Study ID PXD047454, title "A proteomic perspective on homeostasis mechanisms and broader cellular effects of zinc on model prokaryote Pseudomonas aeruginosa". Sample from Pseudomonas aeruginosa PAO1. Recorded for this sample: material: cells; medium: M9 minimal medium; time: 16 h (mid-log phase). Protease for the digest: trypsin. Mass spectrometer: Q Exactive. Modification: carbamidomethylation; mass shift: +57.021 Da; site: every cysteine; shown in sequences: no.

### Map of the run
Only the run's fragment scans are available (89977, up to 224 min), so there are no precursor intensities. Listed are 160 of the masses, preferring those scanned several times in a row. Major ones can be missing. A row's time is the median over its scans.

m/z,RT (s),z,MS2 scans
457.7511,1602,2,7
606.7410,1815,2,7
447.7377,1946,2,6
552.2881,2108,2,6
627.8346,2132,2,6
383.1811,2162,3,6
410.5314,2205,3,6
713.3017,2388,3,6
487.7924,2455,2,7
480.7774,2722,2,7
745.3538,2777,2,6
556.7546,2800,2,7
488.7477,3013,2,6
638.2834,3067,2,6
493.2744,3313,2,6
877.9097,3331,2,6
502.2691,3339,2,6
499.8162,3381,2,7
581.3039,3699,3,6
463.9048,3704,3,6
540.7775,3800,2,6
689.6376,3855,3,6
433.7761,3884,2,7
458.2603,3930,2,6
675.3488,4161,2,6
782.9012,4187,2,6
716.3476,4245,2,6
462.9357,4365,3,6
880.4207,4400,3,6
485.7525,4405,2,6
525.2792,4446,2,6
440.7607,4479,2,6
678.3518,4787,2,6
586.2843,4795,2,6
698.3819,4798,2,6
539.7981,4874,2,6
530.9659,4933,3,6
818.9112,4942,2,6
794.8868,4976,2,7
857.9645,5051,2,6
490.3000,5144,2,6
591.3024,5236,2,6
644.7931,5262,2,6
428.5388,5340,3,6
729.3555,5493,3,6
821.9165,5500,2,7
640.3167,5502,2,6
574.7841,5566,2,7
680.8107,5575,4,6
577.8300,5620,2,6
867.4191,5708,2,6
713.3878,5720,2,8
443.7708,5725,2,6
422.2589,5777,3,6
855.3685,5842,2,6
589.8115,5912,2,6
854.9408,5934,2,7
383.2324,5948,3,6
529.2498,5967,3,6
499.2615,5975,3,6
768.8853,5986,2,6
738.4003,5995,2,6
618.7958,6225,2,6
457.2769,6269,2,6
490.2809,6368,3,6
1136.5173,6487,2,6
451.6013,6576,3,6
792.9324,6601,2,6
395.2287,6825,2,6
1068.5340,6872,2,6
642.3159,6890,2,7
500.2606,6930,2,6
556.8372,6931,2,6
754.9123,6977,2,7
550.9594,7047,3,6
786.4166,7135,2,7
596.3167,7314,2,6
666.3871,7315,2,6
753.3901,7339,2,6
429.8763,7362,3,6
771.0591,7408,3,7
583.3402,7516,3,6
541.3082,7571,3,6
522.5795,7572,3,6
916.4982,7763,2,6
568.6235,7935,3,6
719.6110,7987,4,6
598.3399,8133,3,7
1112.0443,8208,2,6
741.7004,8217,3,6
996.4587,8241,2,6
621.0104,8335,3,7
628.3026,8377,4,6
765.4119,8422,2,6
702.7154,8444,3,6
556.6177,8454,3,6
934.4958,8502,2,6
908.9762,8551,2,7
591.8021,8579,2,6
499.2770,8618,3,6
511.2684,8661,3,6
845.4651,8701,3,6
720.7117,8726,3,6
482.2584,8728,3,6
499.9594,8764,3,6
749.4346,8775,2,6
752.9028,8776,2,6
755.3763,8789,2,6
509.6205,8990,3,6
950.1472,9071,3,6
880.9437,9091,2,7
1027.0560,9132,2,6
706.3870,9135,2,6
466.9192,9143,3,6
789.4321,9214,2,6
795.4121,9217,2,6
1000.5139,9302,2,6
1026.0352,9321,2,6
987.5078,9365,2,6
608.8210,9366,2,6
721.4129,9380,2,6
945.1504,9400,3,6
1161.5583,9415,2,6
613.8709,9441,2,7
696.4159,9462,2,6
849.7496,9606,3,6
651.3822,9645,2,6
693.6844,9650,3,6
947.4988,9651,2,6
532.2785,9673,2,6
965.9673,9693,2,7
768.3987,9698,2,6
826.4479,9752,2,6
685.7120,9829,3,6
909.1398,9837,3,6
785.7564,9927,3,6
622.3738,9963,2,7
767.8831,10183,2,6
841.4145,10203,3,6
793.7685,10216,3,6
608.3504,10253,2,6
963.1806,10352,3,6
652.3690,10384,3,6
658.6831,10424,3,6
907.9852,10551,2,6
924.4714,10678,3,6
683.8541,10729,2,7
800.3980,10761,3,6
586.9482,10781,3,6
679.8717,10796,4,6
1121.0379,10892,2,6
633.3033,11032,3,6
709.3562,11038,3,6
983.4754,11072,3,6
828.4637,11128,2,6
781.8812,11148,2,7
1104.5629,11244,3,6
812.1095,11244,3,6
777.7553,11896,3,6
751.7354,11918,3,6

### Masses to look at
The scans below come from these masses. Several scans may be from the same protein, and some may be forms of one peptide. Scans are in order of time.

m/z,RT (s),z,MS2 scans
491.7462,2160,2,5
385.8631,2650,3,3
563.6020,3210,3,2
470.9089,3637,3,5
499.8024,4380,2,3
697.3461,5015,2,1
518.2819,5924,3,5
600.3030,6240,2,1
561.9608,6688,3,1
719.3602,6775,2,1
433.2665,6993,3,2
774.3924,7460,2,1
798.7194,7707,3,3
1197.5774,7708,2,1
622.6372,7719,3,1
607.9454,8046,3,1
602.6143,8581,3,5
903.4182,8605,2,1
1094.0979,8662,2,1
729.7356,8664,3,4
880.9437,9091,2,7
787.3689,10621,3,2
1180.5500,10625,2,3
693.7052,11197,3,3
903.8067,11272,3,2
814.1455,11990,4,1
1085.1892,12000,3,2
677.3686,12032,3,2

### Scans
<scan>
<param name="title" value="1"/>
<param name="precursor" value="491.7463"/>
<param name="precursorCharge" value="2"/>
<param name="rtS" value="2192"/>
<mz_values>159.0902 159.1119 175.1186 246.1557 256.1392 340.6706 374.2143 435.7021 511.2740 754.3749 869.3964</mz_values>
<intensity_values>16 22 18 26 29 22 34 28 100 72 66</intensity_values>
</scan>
Annotation:
imm. W: 159.0902
y_1: 175.1186
y_2: 246.1557
y_4^2: 256.1392
y_5-NH3^2: 340.6706
y_3: 374.2143
y_4: 511.2740
y_6: 754.3749
y_7: 869.3964
Rank 1: IDGWHQAR (prob. 0.99)

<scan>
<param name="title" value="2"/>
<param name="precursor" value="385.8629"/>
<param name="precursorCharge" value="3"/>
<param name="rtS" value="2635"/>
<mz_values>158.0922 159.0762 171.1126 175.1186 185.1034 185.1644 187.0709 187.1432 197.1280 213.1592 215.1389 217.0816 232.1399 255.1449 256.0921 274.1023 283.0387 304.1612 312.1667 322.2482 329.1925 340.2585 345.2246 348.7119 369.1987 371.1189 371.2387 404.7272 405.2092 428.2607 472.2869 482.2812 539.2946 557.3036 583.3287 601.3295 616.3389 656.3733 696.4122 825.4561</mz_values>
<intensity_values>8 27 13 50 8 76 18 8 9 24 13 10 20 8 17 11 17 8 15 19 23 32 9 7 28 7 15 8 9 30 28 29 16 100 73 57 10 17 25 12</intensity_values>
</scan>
Annotation:
y_1-NH3: 158.0922
a_2: 159.0762
y_1: 175.1186
y_3^2: 185.1034
b_2: 187.0709
y_2: 232.1399
int GSE-H2O: 256.0921
int GSE: 274.1023
y_6^2: 348.7119
y_3: 369.1987
y_4: 482.2812
y_5: 583.3287
y_6: 696.4122
y_7: 825.4561
Rank 1: ADGSELTLHGR (prob. 0.99)

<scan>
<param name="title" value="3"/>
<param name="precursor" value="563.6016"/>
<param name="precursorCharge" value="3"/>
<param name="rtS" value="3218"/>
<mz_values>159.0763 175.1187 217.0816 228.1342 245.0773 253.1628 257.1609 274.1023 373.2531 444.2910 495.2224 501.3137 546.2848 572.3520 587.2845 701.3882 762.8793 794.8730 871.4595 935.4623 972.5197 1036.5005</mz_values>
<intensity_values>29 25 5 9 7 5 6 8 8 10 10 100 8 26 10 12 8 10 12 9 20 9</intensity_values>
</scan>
Annotation:
b_2: 159.0763
y_1: 175.1187
int DE-CO: 217.0816
int GAV: 228.1342
int DE: 245.0773
y_2-NH3: 257.1609
b_3: 274.1023
y_3: 373.2531
y_4: 444.2910
y_5: 501.3137
y_6: 572.3520
y_11^2: 587.2845
y_7: 701.3882
y_9-CH4SO: 871.4595
y_9: 935.4623
y_10: 1036.5005
Rank 1: TGDEIHTSM[+15.9949]EAGAVVR (prob. 0.99)

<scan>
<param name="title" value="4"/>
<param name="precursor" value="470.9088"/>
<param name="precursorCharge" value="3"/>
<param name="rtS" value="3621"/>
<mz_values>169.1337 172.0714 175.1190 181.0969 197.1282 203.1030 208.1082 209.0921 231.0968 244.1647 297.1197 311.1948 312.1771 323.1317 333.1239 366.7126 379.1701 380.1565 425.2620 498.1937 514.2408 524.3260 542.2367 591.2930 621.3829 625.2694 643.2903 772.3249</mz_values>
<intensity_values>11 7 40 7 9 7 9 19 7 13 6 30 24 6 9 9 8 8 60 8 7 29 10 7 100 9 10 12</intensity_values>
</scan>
Annotation:
int PV-CO: 169.1337
int NG: 172.0714
y_1: 175.1190
int PV: 197.1282
int TE-CO: 203.1030
b_2-H2O: 208.1082
b_2-NH3: 209.0921
int TE: 231.0968
y_5^2: 311.1948
y_2: 312.1771
b_3-NH3: 323.1317
y_6-H2O^2: 366.7126
b_4-H2O: 379.1701
b_4-NH3: 380.1565
y_3: 425.2620
y_4: 524.3260
b_5-H2O: 542.2367
y_5: 621.3829
b_7-H2O: 772.3249
Rank 1: QPNGYTEPVLHR (prob. 0.90)

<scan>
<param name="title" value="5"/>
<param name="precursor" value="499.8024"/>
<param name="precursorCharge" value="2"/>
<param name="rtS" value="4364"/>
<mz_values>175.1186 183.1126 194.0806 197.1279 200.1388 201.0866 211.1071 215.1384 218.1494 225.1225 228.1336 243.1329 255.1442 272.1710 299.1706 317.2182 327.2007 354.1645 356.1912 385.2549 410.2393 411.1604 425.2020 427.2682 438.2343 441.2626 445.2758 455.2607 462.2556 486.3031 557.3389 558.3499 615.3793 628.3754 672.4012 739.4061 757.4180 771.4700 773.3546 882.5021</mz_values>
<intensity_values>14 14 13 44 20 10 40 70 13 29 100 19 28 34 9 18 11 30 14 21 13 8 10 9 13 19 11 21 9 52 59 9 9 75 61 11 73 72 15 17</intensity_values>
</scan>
Annotation:
a_2: 200.1388
b_2-NH3: 211.1071
y_2: 218.1494
b_2: 228.1336
int GLQ: 299.1706
y_3: 317.2182
b_3: 327.2007
int GGLQ: 356.1912
y_4-H2O: 427.2682
y_4: 445.2758
y_6: 615.3793
y_7: 672.4012
y_8: 771.4700
y_9-NH3: 882.5021
Rank 1: VQVGGLQVAK (prob. 0.99)
Probably co-isolated: ELEAATLPR [z=2] - y_1 175.1186, b_2 243.1329, y_2 272.1710, y_3 385.2549, y_4 486.3031, y_5 557.3389, y_6 628.3754, y_7 757.4180

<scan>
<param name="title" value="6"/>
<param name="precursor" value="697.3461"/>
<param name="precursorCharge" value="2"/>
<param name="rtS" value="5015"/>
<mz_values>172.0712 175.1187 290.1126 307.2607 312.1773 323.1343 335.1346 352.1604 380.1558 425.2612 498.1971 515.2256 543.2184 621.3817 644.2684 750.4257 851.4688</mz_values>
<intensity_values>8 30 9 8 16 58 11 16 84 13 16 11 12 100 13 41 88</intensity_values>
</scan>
Against scan 4, the neutral mass is about 17.03 Da lighter. The peaks in common include that scan's y_1, y_2, y_3 and y_5.
Annotation:
int NG: 172.0712
y_1: 175.1187
y_2: 312.1773
b_3: 323.1343
int NGY: 335.1346
a_4: 352.1604
b_4: 380.1558
y_3: 425.2612
a_5: 515.2256
b_5: 543.2184
y_5: 621.3817
b_6: 644.2684
y_6: 750.4257
y_7: 851.4688
Rank 1: [-17.0265]-QPNGYTEPVLHR (prob. 0.99)

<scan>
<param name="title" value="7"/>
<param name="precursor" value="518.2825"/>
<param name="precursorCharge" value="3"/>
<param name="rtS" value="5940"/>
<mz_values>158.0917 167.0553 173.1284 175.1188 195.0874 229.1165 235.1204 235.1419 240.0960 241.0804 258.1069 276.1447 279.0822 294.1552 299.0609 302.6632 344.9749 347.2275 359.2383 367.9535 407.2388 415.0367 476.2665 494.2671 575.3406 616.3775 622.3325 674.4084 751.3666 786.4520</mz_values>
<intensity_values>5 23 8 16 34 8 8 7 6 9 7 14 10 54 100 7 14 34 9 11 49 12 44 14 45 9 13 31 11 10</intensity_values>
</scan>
Annotation:
b_2: 195.0874
int VE: 229.1165
int QE-H2O: 240.0960
int QE: 258.1069
b_3-H2O: 276.1447
b_3: 294.1552
b_6-H2O^2: 302.6632
y_3: 347.2275
b_4: 407.2388
y_4: 476.2665
b_5: 494.2671
y_5: 575.3406
b_6: 622.3325
y_6: 674.4084
b_7: 751.3666
Rank 1: HGVISQEQVVESLK (prob. 0.99)

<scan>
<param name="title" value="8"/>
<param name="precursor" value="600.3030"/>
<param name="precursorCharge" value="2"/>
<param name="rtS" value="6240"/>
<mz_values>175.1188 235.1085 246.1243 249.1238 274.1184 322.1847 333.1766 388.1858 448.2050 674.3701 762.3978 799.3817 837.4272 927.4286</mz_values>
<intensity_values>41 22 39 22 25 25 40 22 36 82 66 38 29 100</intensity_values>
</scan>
Annotation:
b_2: 235.1085
y_3: 333.1766
y_4: 448.2050
y_6: 674.3701
y_7: 837.4272
Rank 1: FSQYLLDADK (prob. 0.90)

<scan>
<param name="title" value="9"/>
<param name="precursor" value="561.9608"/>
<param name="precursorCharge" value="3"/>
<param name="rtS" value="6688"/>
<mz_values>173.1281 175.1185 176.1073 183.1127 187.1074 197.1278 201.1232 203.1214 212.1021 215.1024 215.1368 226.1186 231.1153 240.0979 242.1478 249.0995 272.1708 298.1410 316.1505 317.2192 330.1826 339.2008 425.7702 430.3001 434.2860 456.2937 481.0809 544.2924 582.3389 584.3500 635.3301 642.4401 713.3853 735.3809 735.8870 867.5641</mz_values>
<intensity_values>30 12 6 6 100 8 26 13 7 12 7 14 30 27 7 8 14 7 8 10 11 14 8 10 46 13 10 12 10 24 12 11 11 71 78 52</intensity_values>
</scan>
Annotation:
y_1: 175.1185
a_2: 187.1074
b_2: 215.1024
y_2: 272.1708
b_3-H2O: 298.1410
b_3: 316.1505
y_4: 456.2937
y_5: 584.3500
y_11^2: 635.3301
y_6: 713.3853
y_13^2: 735.3809
y_13^2 iso1: 735.8870
Rank 1: DVTVGRDDLEQALPR (prob. 0.99)

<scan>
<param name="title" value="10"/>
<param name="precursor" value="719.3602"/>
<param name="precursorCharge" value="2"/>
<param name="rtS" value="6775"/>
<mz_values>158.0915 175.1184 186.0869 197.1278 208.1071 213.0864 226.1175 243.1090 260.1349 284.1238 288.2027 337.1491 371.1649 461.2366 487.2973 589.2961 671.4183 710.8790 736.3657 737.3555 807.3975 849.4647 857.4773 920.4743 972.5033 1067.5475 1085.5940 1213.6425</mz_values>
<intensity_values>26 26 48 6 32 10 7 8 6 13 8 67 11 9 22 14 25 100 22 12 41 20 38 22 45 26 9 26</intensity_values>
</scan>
Annotation:
a_2: 158.0915
b_2: 186.0869
b_3: 243.1090
b_4: 371.1649
y_5: 461.2366
y_6: 589.2961
y_7: 736.3657
y_8: 807.3975
y_9: 920.4743
y_10: 1067.5475
Rank 1: NAGQFLAFQGDAAK (prob. 0.99)
Probably co-isolated: QPQLDGEAIAQLR [z=2] - y_1 175.1184, b_2 226.1175, y_2 288.2027, y_4 487.2973, y_6 671.4183, y_8 857.4773, y_9 972.5033, y_10 1085.5940

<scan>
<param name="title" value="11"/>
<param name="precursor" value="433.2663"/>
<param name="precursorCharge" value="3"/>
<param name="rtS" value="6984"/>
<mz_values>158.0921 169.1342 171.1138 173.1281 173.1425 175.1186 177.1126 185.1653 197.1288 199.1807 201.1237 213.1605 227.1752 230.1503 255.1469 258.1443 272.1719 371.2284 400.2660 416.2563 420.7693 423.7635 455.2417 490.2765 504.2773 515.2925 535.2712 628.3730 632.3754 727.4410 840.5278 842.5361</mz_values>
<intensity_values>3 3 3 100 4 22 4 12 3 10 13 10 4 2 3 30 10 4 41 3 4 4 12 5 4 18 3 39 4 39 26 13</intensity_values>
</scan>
Annotation:
y_1-NH3: 158.0921
int GI: 171.1138
a_2: 173.1281
y_1: 175.1186
int LV-CO: 185.1653
int IL-CO: 199.1807
b_2: 201.1237
int LV: 213.1605
int IL: 227.1752
y_2-NH3: 255.1469
int ISG: 258.1443
y_2: 272.1719
int ISGI: 371.2284
y_3: 400.2660
y_7^2: 420.7693
y_4: 515.2925
y_5: 628.3730
y_6: 727.4410
y_7: 840.5278
Rank 1: SISGILVLDKPR (prob. 0.99)

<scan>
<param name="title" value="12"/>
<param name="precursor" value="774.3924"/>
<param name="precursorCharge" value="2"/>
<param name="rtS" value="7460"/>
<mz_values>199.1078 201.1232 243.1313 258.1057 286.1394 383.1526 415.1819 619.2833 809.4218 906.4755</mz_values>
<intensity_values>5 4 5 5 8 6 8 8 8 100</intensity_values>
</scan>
Annotation:
b_3: 286.1394
b_4: 415.1819
y_7: 809.4218
y_8: 906.4755
Rank 1: GDIEQVPPMYSALK (prob. 0.90)

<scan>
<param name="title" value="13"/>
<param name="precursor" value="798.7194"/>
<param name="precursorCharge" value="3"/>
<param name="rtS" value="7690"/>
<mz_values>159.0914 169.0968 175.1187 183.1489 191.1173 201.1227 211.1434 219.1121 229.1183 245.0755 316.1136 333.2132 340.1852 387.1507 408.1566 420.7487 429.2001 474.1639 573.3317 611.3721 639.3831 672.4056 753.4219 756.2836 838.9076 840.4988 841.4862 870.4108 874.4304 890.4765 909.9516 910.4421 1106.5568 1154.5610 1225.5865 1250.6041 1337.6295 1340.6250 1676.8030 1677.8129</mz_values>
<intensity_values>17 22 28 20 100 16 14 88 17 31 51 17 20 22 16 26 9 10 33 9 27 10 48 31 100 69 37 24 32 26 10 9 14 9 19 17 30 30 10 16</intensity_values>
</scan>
Annotation:
a_2: 191.1173
b_2: 219.1121
int DEA: 316.1136
y_3: 333.2132
int PLE: 340.1852
int DEAA: 387.1507
int LDEA: 429.2001
y_16^2: 838.9076
y_8: 870.4108
y_17^2: 874.4304
y_18^2: 909.9516
y_10: 1106.5568
y_12: 1250.6041
y_13: 1337.6295
y_16: 1676.8030
y_16 iso1: 1677.8129
Rank 1: AFLDEAAPLESGSHVDATSYSVK (prob. 0.90)

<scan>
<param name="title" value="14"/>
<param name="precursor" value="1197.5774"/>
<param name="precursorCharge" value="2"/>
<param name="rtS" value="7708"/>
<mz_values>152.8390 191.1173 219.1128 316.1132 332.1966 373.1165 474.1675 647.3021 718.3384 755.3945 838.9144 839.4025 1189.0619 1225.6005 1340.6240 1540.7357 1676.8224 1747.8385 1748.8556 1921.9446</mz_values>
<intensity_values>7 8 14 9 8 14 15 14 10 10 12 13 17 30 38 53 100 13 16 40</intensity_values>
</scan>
The same neutral mass as scan 13, in a different charge state and at about the same time. Recurring here: scan 13's b_2, y_16 and y_16^2.
Annotation:
a_2: 191.1173
b_2: 219.1128
int DEA: 316.1132
b_3: 332.1966
b_6: 647.3021
b_7: 718.3384
y_7: 755.3945
y_16^2: 838.9144
precursor-NH3^2: 1189.0619
y_16: 1676.8224
y_17: 1747.8385
y_17 iso1: 1748.8556
Rank 1: AFLDEAAPLESGSHVDATSYSVK (prob. 0.60)

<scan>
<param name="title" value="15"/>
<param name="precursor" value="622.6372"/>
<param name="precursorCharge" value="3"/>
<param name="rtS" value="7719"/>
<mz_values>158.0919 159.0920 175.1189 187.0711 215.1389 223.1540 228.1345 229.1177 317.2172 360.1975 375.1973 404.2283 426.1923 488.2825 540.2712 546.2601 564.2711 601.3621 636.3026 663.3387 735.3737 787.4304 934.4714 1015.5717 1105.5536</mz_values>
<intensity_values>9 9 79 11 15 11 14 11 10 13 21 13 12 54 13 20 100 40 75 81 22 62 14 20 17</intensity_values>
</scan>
Annotation:
y_1-NH3: 158.0919
y_1: 175.1189
y_3: 375.1973
y_4: 488.2825
y_5: 601.3621
y_7: 787.4304
Rank 1: MGITTTTGDAEGELLAER with an M+1 precursor (prob. 0.90)

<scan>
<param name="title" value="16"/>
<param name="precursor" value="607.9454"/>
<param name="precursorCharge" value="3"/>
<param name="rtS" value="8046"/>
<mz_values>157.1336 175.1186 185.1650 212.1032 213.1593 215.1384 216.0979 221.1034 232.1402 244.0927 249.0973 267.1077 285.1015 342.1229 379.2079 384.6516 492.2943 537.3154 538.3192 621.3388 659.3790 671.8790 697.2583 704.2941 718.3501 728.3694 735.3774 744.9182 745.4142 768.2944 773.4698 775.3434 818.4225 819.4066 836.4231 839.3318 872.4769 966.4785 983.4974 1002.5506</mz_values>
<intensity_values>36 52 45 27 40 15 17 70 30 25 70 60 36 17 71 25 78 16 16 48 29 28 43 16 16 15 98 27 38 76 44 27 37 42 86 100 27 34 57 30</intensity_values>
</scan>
Annotation:
y_1: 175.1186
int TN: 216.0979
b_2-CH4SO: 221.1034
y_2: 232.1402
int NE: 244.0927
b_2: 285.1015
b_3: 342.1229
y_3: 379.2079
b_7^2: 384.6516
y_4: 492.2943
y_5: 621.3388
b_6: 697.2583
b_7-CH4SO: 704.2941
y_6-NH3: 718.3501
y_6: 735.3774
b_7: 768.2944
y_7-H2O: 818.4225
y_7-NH3: 819.4066
y_7: 836.4231
b_8: 839.3318
y_8: 983.4974
Rank 1: M[+15.9949]HGPEEAAFTNELFGR (prob. 0.99)

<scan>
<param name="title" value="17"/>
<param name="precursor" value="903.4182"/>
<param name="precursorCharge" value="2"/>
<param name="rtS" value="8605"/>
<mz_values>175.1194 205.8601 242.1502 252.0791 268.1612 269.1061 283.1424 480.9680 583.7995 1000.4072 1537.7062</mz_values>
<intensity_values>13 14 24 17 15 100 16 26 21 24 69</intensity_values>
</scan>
Annotation:
y_1: 175.1194
b_2: 269.1061
y_14: 1537.7062
Rank 1: MHGPEEAAFTNELFGR (prob. 0.60)

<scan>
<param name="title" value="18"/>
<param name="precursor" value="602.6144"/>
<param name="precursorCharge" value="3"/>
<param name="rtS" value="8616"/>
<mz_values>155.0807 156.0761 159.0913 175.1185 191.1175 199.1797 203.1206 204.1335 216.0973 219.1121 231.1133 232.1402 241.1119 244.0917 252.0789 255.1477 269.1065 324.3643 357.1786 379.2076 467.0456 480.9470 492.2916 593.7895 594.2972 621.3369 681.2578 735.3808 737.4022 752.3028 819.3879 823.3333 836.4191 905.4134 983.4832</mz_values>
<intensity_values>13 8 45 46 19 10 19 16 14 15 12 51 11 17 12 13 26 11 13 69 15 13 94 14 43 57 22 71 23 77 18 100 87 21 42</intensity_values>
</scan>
Against scan 16, the neutral mass is about 15.99 Da lighter. Shared peaks include scan 16's y_1, y_2, y_3, y_4, y_5, y_6, y_7 and y_8. Moved by the same mass: that scan's b_2 to 269.1065, b_6 to 681.2578, b_7 to 752.3028, b_8 to 823.3333.
Annotation:
int GP: 155.0807
y_1: 175.1185
int AF-CO: 191.1175
int TN: 216.0973
int AF: 219.1121
y_2: 232.1402
a_2: 241.1119
int NE: 244.0917
b_2: 269.1065
int NEL: 357.1786
y_3: 379.2076
y_4: 492.2916
y_5: 621.3369
b_6: 681.2578
y_6: 735.3808
b_7: 752.3028
y_7-NH3: 819.3879
b_8: 823.3333
y_7: 836.4191
y_8: 983.4832
Rank 1: MHGPEEAAFTNELFGR (prob. 0.99)

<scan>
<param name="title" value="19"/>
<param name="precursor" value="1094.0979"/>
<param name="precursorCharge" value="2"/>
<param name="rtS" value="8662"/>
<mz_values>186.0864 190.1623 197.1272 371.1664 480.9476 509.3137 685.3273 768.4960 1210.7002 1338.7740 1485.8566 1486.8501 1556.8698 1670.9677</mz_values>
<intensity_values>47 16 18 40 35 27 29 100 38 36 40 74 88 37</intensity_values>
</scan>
Against scan 10, the neutral mass is about 749.48 Da heavier. Shared peaks include that scan's b_2 and b_4. Moved by the same mass: scan 10's y_5 to 1210.7002 (y_12 here), y_6 to 1338.7740 (y_13 here), y_7 to 1485.8566 (y_14 here), y_8 to 1556.8698 (y_15 here).
Annotation:
b_2: 186.0864
b_4: 371.1664
b_7-NH3: 685.3273
y_7: 768.4960
y_12: 1210.7002
y_13: 1338.7740
y_14: 1485.8566
y_15: 1556.8698
Rank 1: NAGQFLAFQGDAAKPQAVLLK (prob. 0.90)

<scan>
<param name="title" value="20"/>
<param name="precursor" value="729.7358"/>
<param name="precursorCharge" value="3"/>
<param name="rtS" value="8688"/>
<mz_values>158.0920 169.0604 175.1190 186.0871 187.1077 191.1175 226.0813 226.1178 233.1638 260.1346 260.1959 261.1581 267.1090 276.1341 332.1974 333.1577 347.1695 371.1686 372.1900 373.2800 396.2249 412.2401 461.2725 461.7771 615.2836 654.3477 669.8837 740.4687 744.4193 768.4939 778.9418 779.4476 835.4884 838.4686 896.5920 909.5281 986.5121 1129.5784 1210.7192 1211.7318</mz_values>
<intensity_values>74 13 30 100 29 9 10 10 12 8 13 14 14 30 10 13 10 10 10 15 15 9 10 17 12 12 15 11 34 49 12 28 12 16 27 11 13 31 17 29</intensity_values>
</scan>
Same neutral mass as scan 19, at another charge and at about the same time. Shared peaks include that scan's b_2, b_4, y_7 and y_12.
Annotation:
a_2: 158.0920
b_2-NH3: 169.0604
b_2: 186.0871
b_3-NH3: 226.0813
int PQ: 226.1178
int FL-CO: 233.1638
y_2: 260.1959
int FL: 261.1581
int QF: 276.1341
int FLA: 332.1974
int GQF: 333.1577
int AFQ: 347.1695
b_4: 371.1686
y_3: 373.2800
int PQAV: 396.2249
y_13^2: 669.8837
y_7: 768.4939
y_15^2: 778.9418
y_16^2: 835.4884
y_8: 896.5920
y_12: 1210.7192
Rank 1: NAGQFLAFQGDAAKPQAVLLK (prob. 0.99)

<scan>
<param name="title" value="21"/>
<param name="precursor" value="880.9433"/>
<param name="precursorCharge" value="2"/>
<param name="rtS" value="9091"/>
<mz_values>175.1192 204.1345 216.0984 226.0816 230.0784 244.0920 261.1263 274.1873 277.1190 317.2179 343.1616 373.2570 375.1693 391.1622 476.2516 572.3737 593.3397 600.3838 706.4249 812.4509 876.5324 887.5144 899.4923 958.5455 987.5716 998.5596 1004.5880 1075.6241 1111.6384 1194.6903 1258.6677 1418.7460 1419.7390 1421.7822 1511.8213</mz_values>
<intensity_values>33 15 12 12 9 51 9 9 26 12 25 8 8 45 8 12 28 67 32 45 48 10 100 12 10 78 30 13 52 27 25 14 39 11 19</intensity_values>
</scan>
Annotation:
y_1: 175.1192
a_2: 216.0984
b_2-H2O: 226.0816
b_2: 244.0920
y_2: 274.1873
b_3: 343.1616
y_3: 373.2570
y_5: 593.3397
y_6: 706.4249
y_8: 876.5324
y_9-NH3: 987.5716
y_9: 1004.5880
y_10: 1075.6241
y_13: 1418.7460
Rank 1: NEVDNNAQGILGYVVR (prob. 0.90)
Probably co-isolated: FENLM[+15.9949]IVSPDIGGVVR [z=2] - b_2 277.1190, b_3 391.1622, y_6 600.3838, y_9 899.4923, y_10 998.5596

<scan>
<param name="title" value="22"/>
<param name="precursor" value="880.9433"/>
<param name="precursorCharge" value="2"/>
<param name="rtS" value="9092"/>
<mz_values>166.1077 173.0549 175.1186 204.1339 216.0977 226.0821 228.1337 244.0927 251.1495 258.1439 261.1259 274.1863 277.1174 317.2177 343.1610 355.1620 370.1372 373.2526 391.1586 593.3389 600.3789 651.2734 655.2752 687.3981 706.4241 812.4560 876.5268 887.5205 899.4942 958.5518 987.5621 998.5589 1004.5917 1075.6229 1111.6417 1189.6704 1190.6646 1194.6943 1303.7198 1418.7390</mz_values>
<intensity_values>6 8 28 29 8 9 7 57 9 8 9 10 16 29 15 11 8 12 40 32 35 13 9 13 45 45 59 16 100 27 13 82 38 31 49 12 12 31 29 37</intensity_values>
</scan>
The same precursor as scan 21 and at about the same time. Shared peaks include scan 21's y_2, y_3, y_5, y_6, y_8, y_9, y_10 and y_13.
Annotation:
y_1: 175.1186
a_2: 216.0977
b_2-H2O: 226.0821
b_2: 244.0927
y_2: 274.1863
b_3: 343.1610
y_3: 373.2526
y_5: 593.3389
y_6: 706.4241
y_8: 876.5268
y_9-NH3: 987.5621
y_9: 1004.5917
y_10: 1075.6229
y_11: 1189.6704
y_11 iso1: 1190.6646
y_12: 1303.7198
y_13: 1418.7390
Rank 1: NEVDNNAQGILGYVVR (prob. 0.90)
Probably co-isolated: FENLM[+15.9949]IVSPDIGGVVR [z=2] - b_2 277.1174, b_3 391.1586, y_6 600.3789, y_9 899.4942, y_10 998.5589, y_11 1111.6417

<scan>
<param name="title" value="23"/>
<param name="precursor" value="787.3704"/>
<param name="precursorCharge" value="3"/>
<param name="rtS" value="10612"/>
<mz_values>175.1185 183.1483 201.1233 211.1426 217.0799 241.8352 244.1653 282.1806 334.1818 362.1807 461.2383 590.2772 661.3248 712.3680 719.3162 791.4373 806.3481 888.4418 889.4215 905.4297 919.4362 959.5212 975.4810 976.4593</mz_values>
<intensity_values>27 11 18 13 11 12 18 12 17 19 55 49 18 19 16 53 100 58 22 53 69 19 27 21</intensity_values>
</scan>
Annotation:
int SL: 201.1233
int TD: 217.0799
y_5: 461.2383
y_6: 590.2772
y_7: 719.3162
y_8: 806.3481
b_8-H2O: 888.4418
y_9: 919.4362
Rank 1: WGSLYDALYGTDVISEEGGAEK (prob. 0.60)

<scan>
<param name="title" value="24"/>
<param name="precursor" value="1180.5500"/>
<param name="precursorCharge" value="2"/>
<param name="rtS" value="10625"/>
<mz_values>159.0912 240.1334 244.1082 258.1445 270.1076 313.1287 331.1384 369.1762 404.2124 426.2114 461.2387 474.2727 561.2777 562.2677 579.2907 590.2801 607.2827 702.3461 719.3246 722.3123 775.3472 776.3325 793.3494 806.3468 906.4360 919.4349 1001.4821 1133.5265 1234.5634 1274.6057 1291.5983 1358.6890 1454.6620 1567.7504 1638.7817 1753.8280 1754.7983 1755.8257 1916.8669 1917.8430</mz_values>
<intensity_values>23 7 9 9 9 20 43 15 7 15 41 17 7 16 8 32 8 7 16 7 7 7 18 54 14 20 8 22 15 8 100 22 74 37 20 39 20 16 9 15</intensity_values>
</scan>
Annotation:
imm. W: 159.0912
b_2: 244.1082
y_2-H2O: 258.1445
b_3-H2O: 313.1287
b_3: 331.1384
y_4: 404.2124
b_4-H2O: 426.2114
y_5: 461.2387
a_5: 579.2907
y_6: 590.2801
b_5: 607.2827
y_7: 719.3246
b_6: 722.3123
b_7-H2O: 775.3472
b_7: 793.3494
y_8: 806.3468
b_8: 906.4360
y_9: 919.4349
y_10-NH3: 1001.4821
y_11: 1133.5265
y_12: 1234.5634
y_13: 1291.5983
y_14: 1454.6620
y_15: 1567.7504
y_16: 1638.7817
y_17: 1753.8280
y_18: 1916.8669
Rank 1: WGSLYDALYGTDVISEEGGAEK (prob. 0.99)

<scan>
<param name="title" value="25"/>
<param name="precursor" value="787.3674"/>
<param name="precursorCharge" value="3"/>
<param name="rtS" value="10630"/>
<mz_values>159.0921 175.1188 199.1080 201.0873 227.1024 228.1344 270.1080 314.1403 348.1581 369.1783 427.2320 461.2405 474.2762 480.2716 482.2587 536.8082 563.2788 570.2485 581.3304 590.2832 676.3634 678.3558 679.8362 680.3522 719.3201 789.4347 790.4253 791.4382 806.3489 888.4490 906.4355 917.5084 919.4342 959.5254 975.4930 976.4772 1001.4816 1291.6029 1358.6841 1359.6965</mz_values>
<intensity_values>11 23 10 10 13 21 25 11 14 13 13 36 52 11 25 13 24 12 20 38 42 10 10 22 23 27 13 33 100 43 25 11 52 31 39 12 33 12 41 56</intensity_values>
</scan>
Same neutral mass as scan 24, in a different charge state and at about the same time. The peaks in common include scan 24's b_8, y_5, y_6, y_7, y_8, y_9 and y_13.
Annotation:
imm. W: 159.0921
y_5: 461.2405
y_6: 590.2832
y_7: 719.3201
y_8: 806.3489
b_8: 906.4355
y_9: 919.4342
y_10-NH3: 1001.4816
y_13: 1291.6029
Rank 1: WGSLYDALYGTDVISEEGGAEK (prob. 0.90)
Probably co-isolated: AVHEQLLPAIAELSGGLAEQSAR [z=3] - y_1 175.1188, b_6 678.3558, b_7 791.4382, y_9 888.4490, b_9 959.5254

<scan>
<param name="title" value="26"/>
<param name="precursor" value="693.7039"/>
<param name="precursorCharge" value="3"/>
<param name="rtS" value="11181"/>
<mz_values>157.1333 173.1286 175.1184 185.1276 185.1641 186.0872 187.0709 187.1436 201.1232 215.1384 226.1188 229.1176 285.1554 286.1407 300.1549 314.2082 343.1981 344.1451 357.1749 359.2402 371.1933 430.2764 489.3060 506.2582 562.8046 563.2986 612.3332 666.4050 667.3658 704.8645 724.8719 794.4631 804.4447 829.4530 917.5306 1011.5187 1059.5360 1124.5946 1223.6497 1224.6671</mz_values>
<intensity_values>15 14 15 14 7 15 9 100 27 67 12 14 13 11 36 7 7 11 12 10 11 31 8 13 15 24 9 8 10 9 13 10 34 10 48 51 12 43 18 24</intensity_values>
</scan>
Annotation:
y_1: 175.1184
int GQ: 186.0872
a_2: 187.1436
int VE-CO: 201.1232
b_2: 215.1384
int VE: 229.1176
int GQV: 285.1554
int DLG: 286.1407
b_3: 314.2082
int VED: 344.1451
y_3: 359.2402
y_4: 430.2764
y_10^2: 506.2582
y_11^2: 562.8046
y_12^2: 612.3332
y_6: 666.4050
y_14^2: 704.8645
y_8: 794.4631
y_10: 1011.5187
y_11: 1124.5946
y_12: 1223.6497
Rank 1: TLVEDLGQVLGCGAHVAALR (prob. 0.99)
Probably co-isolated: ALDAVIESVTGALK [z=2] - b_2 185.1276, b_3 300.1549, b_4 371.1933, y_8 804.4447, y_9 917.5306

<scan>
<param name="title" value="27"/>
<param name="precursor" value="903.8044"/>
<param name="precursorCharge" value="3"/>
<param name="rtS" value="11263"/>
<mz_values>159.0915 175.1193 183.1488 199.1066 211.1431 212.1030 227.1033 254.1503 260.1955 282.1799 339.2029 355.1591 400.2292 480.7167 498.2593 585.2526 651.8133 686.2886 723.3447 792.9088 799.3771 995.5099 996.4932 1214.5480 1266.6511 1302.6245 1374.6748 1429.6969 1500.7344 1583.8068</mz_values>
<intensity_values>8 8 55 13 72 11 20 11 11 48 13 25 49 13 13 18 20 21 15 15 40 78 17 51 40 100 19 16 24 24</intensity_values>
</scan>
Annotation:
imm. W: 159.0915
b_2: 199.1066
y_2: 260.1955
int PLA: 282.1799
y_11^2: 651.8133
b_7: 686.2886
b_8: 799.3771
y_11: 1302.6245
y_14: 1583.8068
Rank 1: TPASVDDILTIPLAPNTNWTAEEIK (prob. 0.90)
Probably co-isolated: QPLPEQAEAFVATLAEYQGEHPQR [z=3] - y_1 175.1193, b_3 339.2029, y_3 400.2292, y_6 723.3447, y_10 1214.5480

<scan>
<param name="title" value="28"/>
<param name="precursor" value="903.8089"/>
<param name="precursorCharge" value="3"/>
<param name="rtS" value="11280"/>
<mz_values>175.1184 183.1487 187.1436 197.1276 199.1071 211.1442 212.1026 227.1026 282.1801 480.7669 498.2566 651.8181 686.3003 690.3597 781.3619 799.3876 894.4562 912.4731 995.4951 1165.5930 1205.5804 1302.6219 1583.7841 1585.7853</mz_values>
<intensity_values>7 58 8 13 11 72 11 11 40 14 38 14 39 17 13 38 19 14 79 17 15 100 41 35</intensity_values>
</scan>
Same precursor as scan 27 and at about the same time. Recurring here: scan 27's b_2, b_7, b_8, y_11, y_11^2 and y_14.
Annotation:
int IP-CO: 183.1487
b_2: 199.1071
int IP: 211.1442
int PN: 212.1026
int PLA: 282.1801
y_11^2: 651.8181
b_7: 686.3003
y_6: 690.3597
b_8-H2O: 781.3619
b_8: 799.3876
b_9-H2O: 894.4562
b_9: 912.4731
b_10-H2O: 995.4951
y_10: 1205.5804
y_11: 1302.6219
y_14: 1583.7841
Rank 1: TPASVDDILTIPLAPNTNWTAEEIK (prob. 0.90)

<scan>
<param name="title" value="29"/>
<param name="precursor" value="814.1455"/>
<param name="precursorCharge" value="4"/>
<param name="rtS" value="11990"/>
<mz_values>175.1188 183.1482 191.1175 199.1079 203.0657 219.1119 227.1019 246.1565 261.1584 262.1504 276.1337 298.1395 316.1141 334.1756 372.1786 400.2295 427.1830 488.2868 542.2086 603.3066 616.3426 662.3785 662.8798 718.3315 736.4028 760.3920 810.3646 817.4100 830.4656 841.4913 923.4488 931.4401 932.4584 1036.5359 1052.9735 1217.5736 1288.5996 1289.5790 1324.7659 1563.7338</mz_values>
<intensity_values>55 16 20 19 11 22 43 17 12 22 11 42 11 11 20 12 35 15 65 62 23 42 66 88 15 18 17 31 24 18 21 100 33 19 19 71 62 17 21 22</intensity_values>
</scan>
Annotation:
y_1: 175.1188
a_2: 191.1175
int PE-CO: 199.1079
b_2: 219.1119
int PE: 227.1019
y_2: 246.1565
int FL: 261.1584
int FQ: 276.1337
int PEA: 298.1395
int AED: 316.1141
int IGY: 334.1756
int LEE: 372.1786
int PEAE: 427.1830
y_4: 488.2868
int PEAED: 542.2086
y_5: 603.3066
y_6: 718.3315
b_7: 760.3920
y_7: 817.4100
b_8: 923.4488
y_8: 931.4401
b_9: 1036.5359
y_19^2: 1052.9735
y_11: 1217.5736
y_12: 1288.5996
y_14: 1563.7338
Rank 1: AFLEEIGYLLPEAEDFQAGTQNVDDEIAR (prob. 0.99)

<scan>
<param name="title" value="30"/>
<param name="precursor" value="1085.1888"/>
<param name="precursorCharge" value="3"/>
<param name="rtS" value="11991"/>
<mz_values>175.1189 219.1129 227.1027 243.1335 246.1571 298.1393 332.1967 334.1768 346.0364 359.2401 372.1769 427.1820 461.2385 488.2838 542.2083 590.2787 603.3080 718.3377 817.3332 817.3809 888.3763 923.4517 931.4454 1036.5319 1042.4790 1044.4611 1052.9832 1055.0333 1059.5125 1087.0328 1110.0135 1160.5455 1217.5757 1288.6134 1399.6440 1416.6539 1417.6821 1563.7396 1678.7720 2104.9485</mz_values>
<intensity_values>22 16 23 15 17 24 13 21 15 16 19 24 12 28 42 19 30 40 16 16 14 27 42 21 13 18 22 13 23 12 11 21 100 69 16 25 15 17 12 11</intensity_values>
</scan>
Same neutral mass as scan 29, at another charge and at about the same time. Recurring here: that scan's y_4, y_5, y_6, y_8, y_11, y_12, y_14 and y_19^2.
Annotation:
y_1: 175.1189
b_2: 219.1129
int PE: 227.1027
int LE: 243.1335
y_2: 246.1571
int PEA: 298.1393
b_3: 332.1967
int IGY: 334.1768
y_3: 359.2401
int LEE: 372.1769
int PEAE: 427.1820
b_4: 461.2385
y_4: 488.2838
int PEAED: 542.2083
b_5: 590.2787
y_5: 603.3080
y_6: 718.3377
b_8: 923.4517
y_8: 931.4454
b_9: 1036.5319
y_9-NH3: 1042.4790
y_19-NH3^2: 1044.4611
y_19^2: 1052.9832
y_9: 1059.5125
y_10: 1160.5455
y_11: 1217.5757
y_12: 1288.6134
y_13-NH3: 1399.6440
y_13: 1416.6539
y_14: 1563.7396
y_15: 1678.7720
y_19: 2104.9485
Rank 1: AFLEEIGYLLPEAEDFQAGTQNVDDEIAR (prob. 0.99)

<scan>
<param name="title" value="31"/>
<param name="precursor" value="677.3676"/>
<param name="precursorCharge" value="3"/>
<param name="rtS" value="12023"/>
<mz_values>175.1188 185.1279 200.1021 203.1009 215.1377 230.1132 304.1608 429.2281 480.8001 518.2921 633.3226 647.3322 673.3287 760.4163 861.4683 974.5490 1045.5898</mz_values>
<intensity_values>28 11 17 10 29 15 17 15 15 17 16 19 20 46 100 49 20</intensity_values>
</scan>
Annotation:
y_1: 175.1188
int AL: 185.1279
int QA: 200.1021
int IT: 215.1377
b_2: 230.1132
y_2: 304.1608
y_4: 518.2921
y_5: 647.3322
b_7: 673.3287
y_6: 760.4163
y_7: 861.4683
y_8: 974.5490
y_9: 1045.5898
Rank 1: TQAGPFALAQAITLETLER (prob. 0.99)

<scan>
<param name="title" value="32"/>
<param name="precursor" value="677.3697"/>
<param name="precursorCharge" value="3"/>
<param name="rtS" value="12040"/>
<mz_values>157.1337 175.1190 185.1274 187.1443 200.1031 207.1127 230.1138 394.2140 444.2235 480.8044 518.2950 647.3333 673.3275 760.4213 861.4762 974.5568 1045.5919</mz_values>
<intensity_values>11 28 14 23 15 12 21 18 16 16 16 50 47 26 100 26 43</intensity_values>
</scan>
The same precursor as scan 31 and at about the same time. Shared peaks include that scan's b_7, y_1, y_4, y_5, y_6, y_7, y_8 and y_9.
Annotation:
int AL-CO: 157.1337
y_1: 175.1190
int AL: 185.1274
int QA: 200.1031
b_2: 230.1138
y_4: 518.2950
y_5: 647.3333
b_7: 673.3275
y_6: 760.4213
y_7: 861.4762
y_8: 974.5568
y_9: 1045.5919
Rank 1: TQAGPFALAQAITLETLER (prob. 0.99)

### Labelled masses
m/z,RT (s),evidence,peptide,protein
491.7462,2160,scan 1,IDGWHQAR,glcB
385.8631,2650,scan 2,ADGSELTLHGR,glcB
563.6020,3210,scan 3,TGDEIHTSM[+15.9949]EAGAVVR,glcB
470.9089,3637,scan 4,QPNGYTEPVLHR,glcB
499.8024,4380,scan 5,VQVGGLQVAK,glcB
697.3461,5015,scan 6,[-17.0265]-QPNGYTEPVLHR,glcB
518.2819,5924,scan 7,HGVISQEQVVESLK,glcB
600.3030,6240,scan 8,FSQYLLDADK,truB
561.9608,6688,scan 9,DVTVGRDDLEQALPR,truB
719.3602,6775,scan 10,NAGQFLAFQGDAAK,glcB
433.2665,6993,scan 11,SISGILVLDKPR,truB
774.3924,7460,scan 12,GDIEQVPPMYSALK,truB
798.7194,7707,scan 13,AFLDEAAPLESGSHVDATSYSVK,glcB
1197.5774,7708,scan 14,AFLDEAAPLESGSHVDATSYSVK (uncertain),"glcB, if the peptide is right"
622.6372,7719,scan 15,MGITTTTGDAEGELLAER with an M+1 precursor,truB
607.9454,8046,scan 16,M[+15.9949]HGPEEAAFTNELFGR,glcB
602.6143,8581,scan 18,MHGPEEAAFTNELFGR,glcB
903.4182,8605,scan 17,MHGPEEAAFTNELFGR (uncertain),"glcB, if the peptide is right"
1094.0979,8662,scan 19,NAGQFLAFQGDAAKPQAVLLK,glcB
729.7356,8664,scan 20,NAGQFLAFQGDAAKPQAVLLK,glcB
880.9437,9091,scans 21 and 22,NEVDNNAQGILGYVVR,glcB
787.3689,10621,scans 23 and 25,WGSLYDALYGTDVISEEGGAEK,glcB
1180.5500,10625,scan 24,WGSLYDALYGTDVISEEGGAEK,glcB
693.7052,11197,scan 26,TLVEDLGQVLGCGAHVAALR,truB
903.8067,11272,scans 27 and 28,TPASVDDILTIPLAPNTNWTAEEIK,glcB
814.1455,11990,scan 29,AFLEEIGYLLPEAEDFQAGTQNVDDEIAR,glcB
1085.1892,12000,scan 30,AFLEEIGYLLPEAEDFQAGTQNVDDEIAR,glcB
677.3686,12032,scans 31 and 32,TQAGPFALAQAITLETLER,truB

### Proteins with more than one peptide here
- Scans 1, 2, 3, 4, 5, 6, 7, 10, 13, 16, 18, 19, 20, 21, 22, 24, 25, 27, 28, 29 and 30: 14 peptides of Malate synthase G (glcB, Q9I636). These scans cover residues 5-14, 64-71, 83-111, 135-156, 174-196, 214-234, 324-334, 398-413, 462-477, 569-609, 648-661 and 703-714 of its 725 residues. Scans 14, 17 and 23 may belong here too.
- Scans 8, 9, 11, 12, 15, 26, 31 and 32: 7 peptides of tRNA pseudouridine synthase B (truB, P72154). These scans cover residues 10-21, 65-74, 82-114, 117-130, 182-201 and 203-221 of its 304 residues.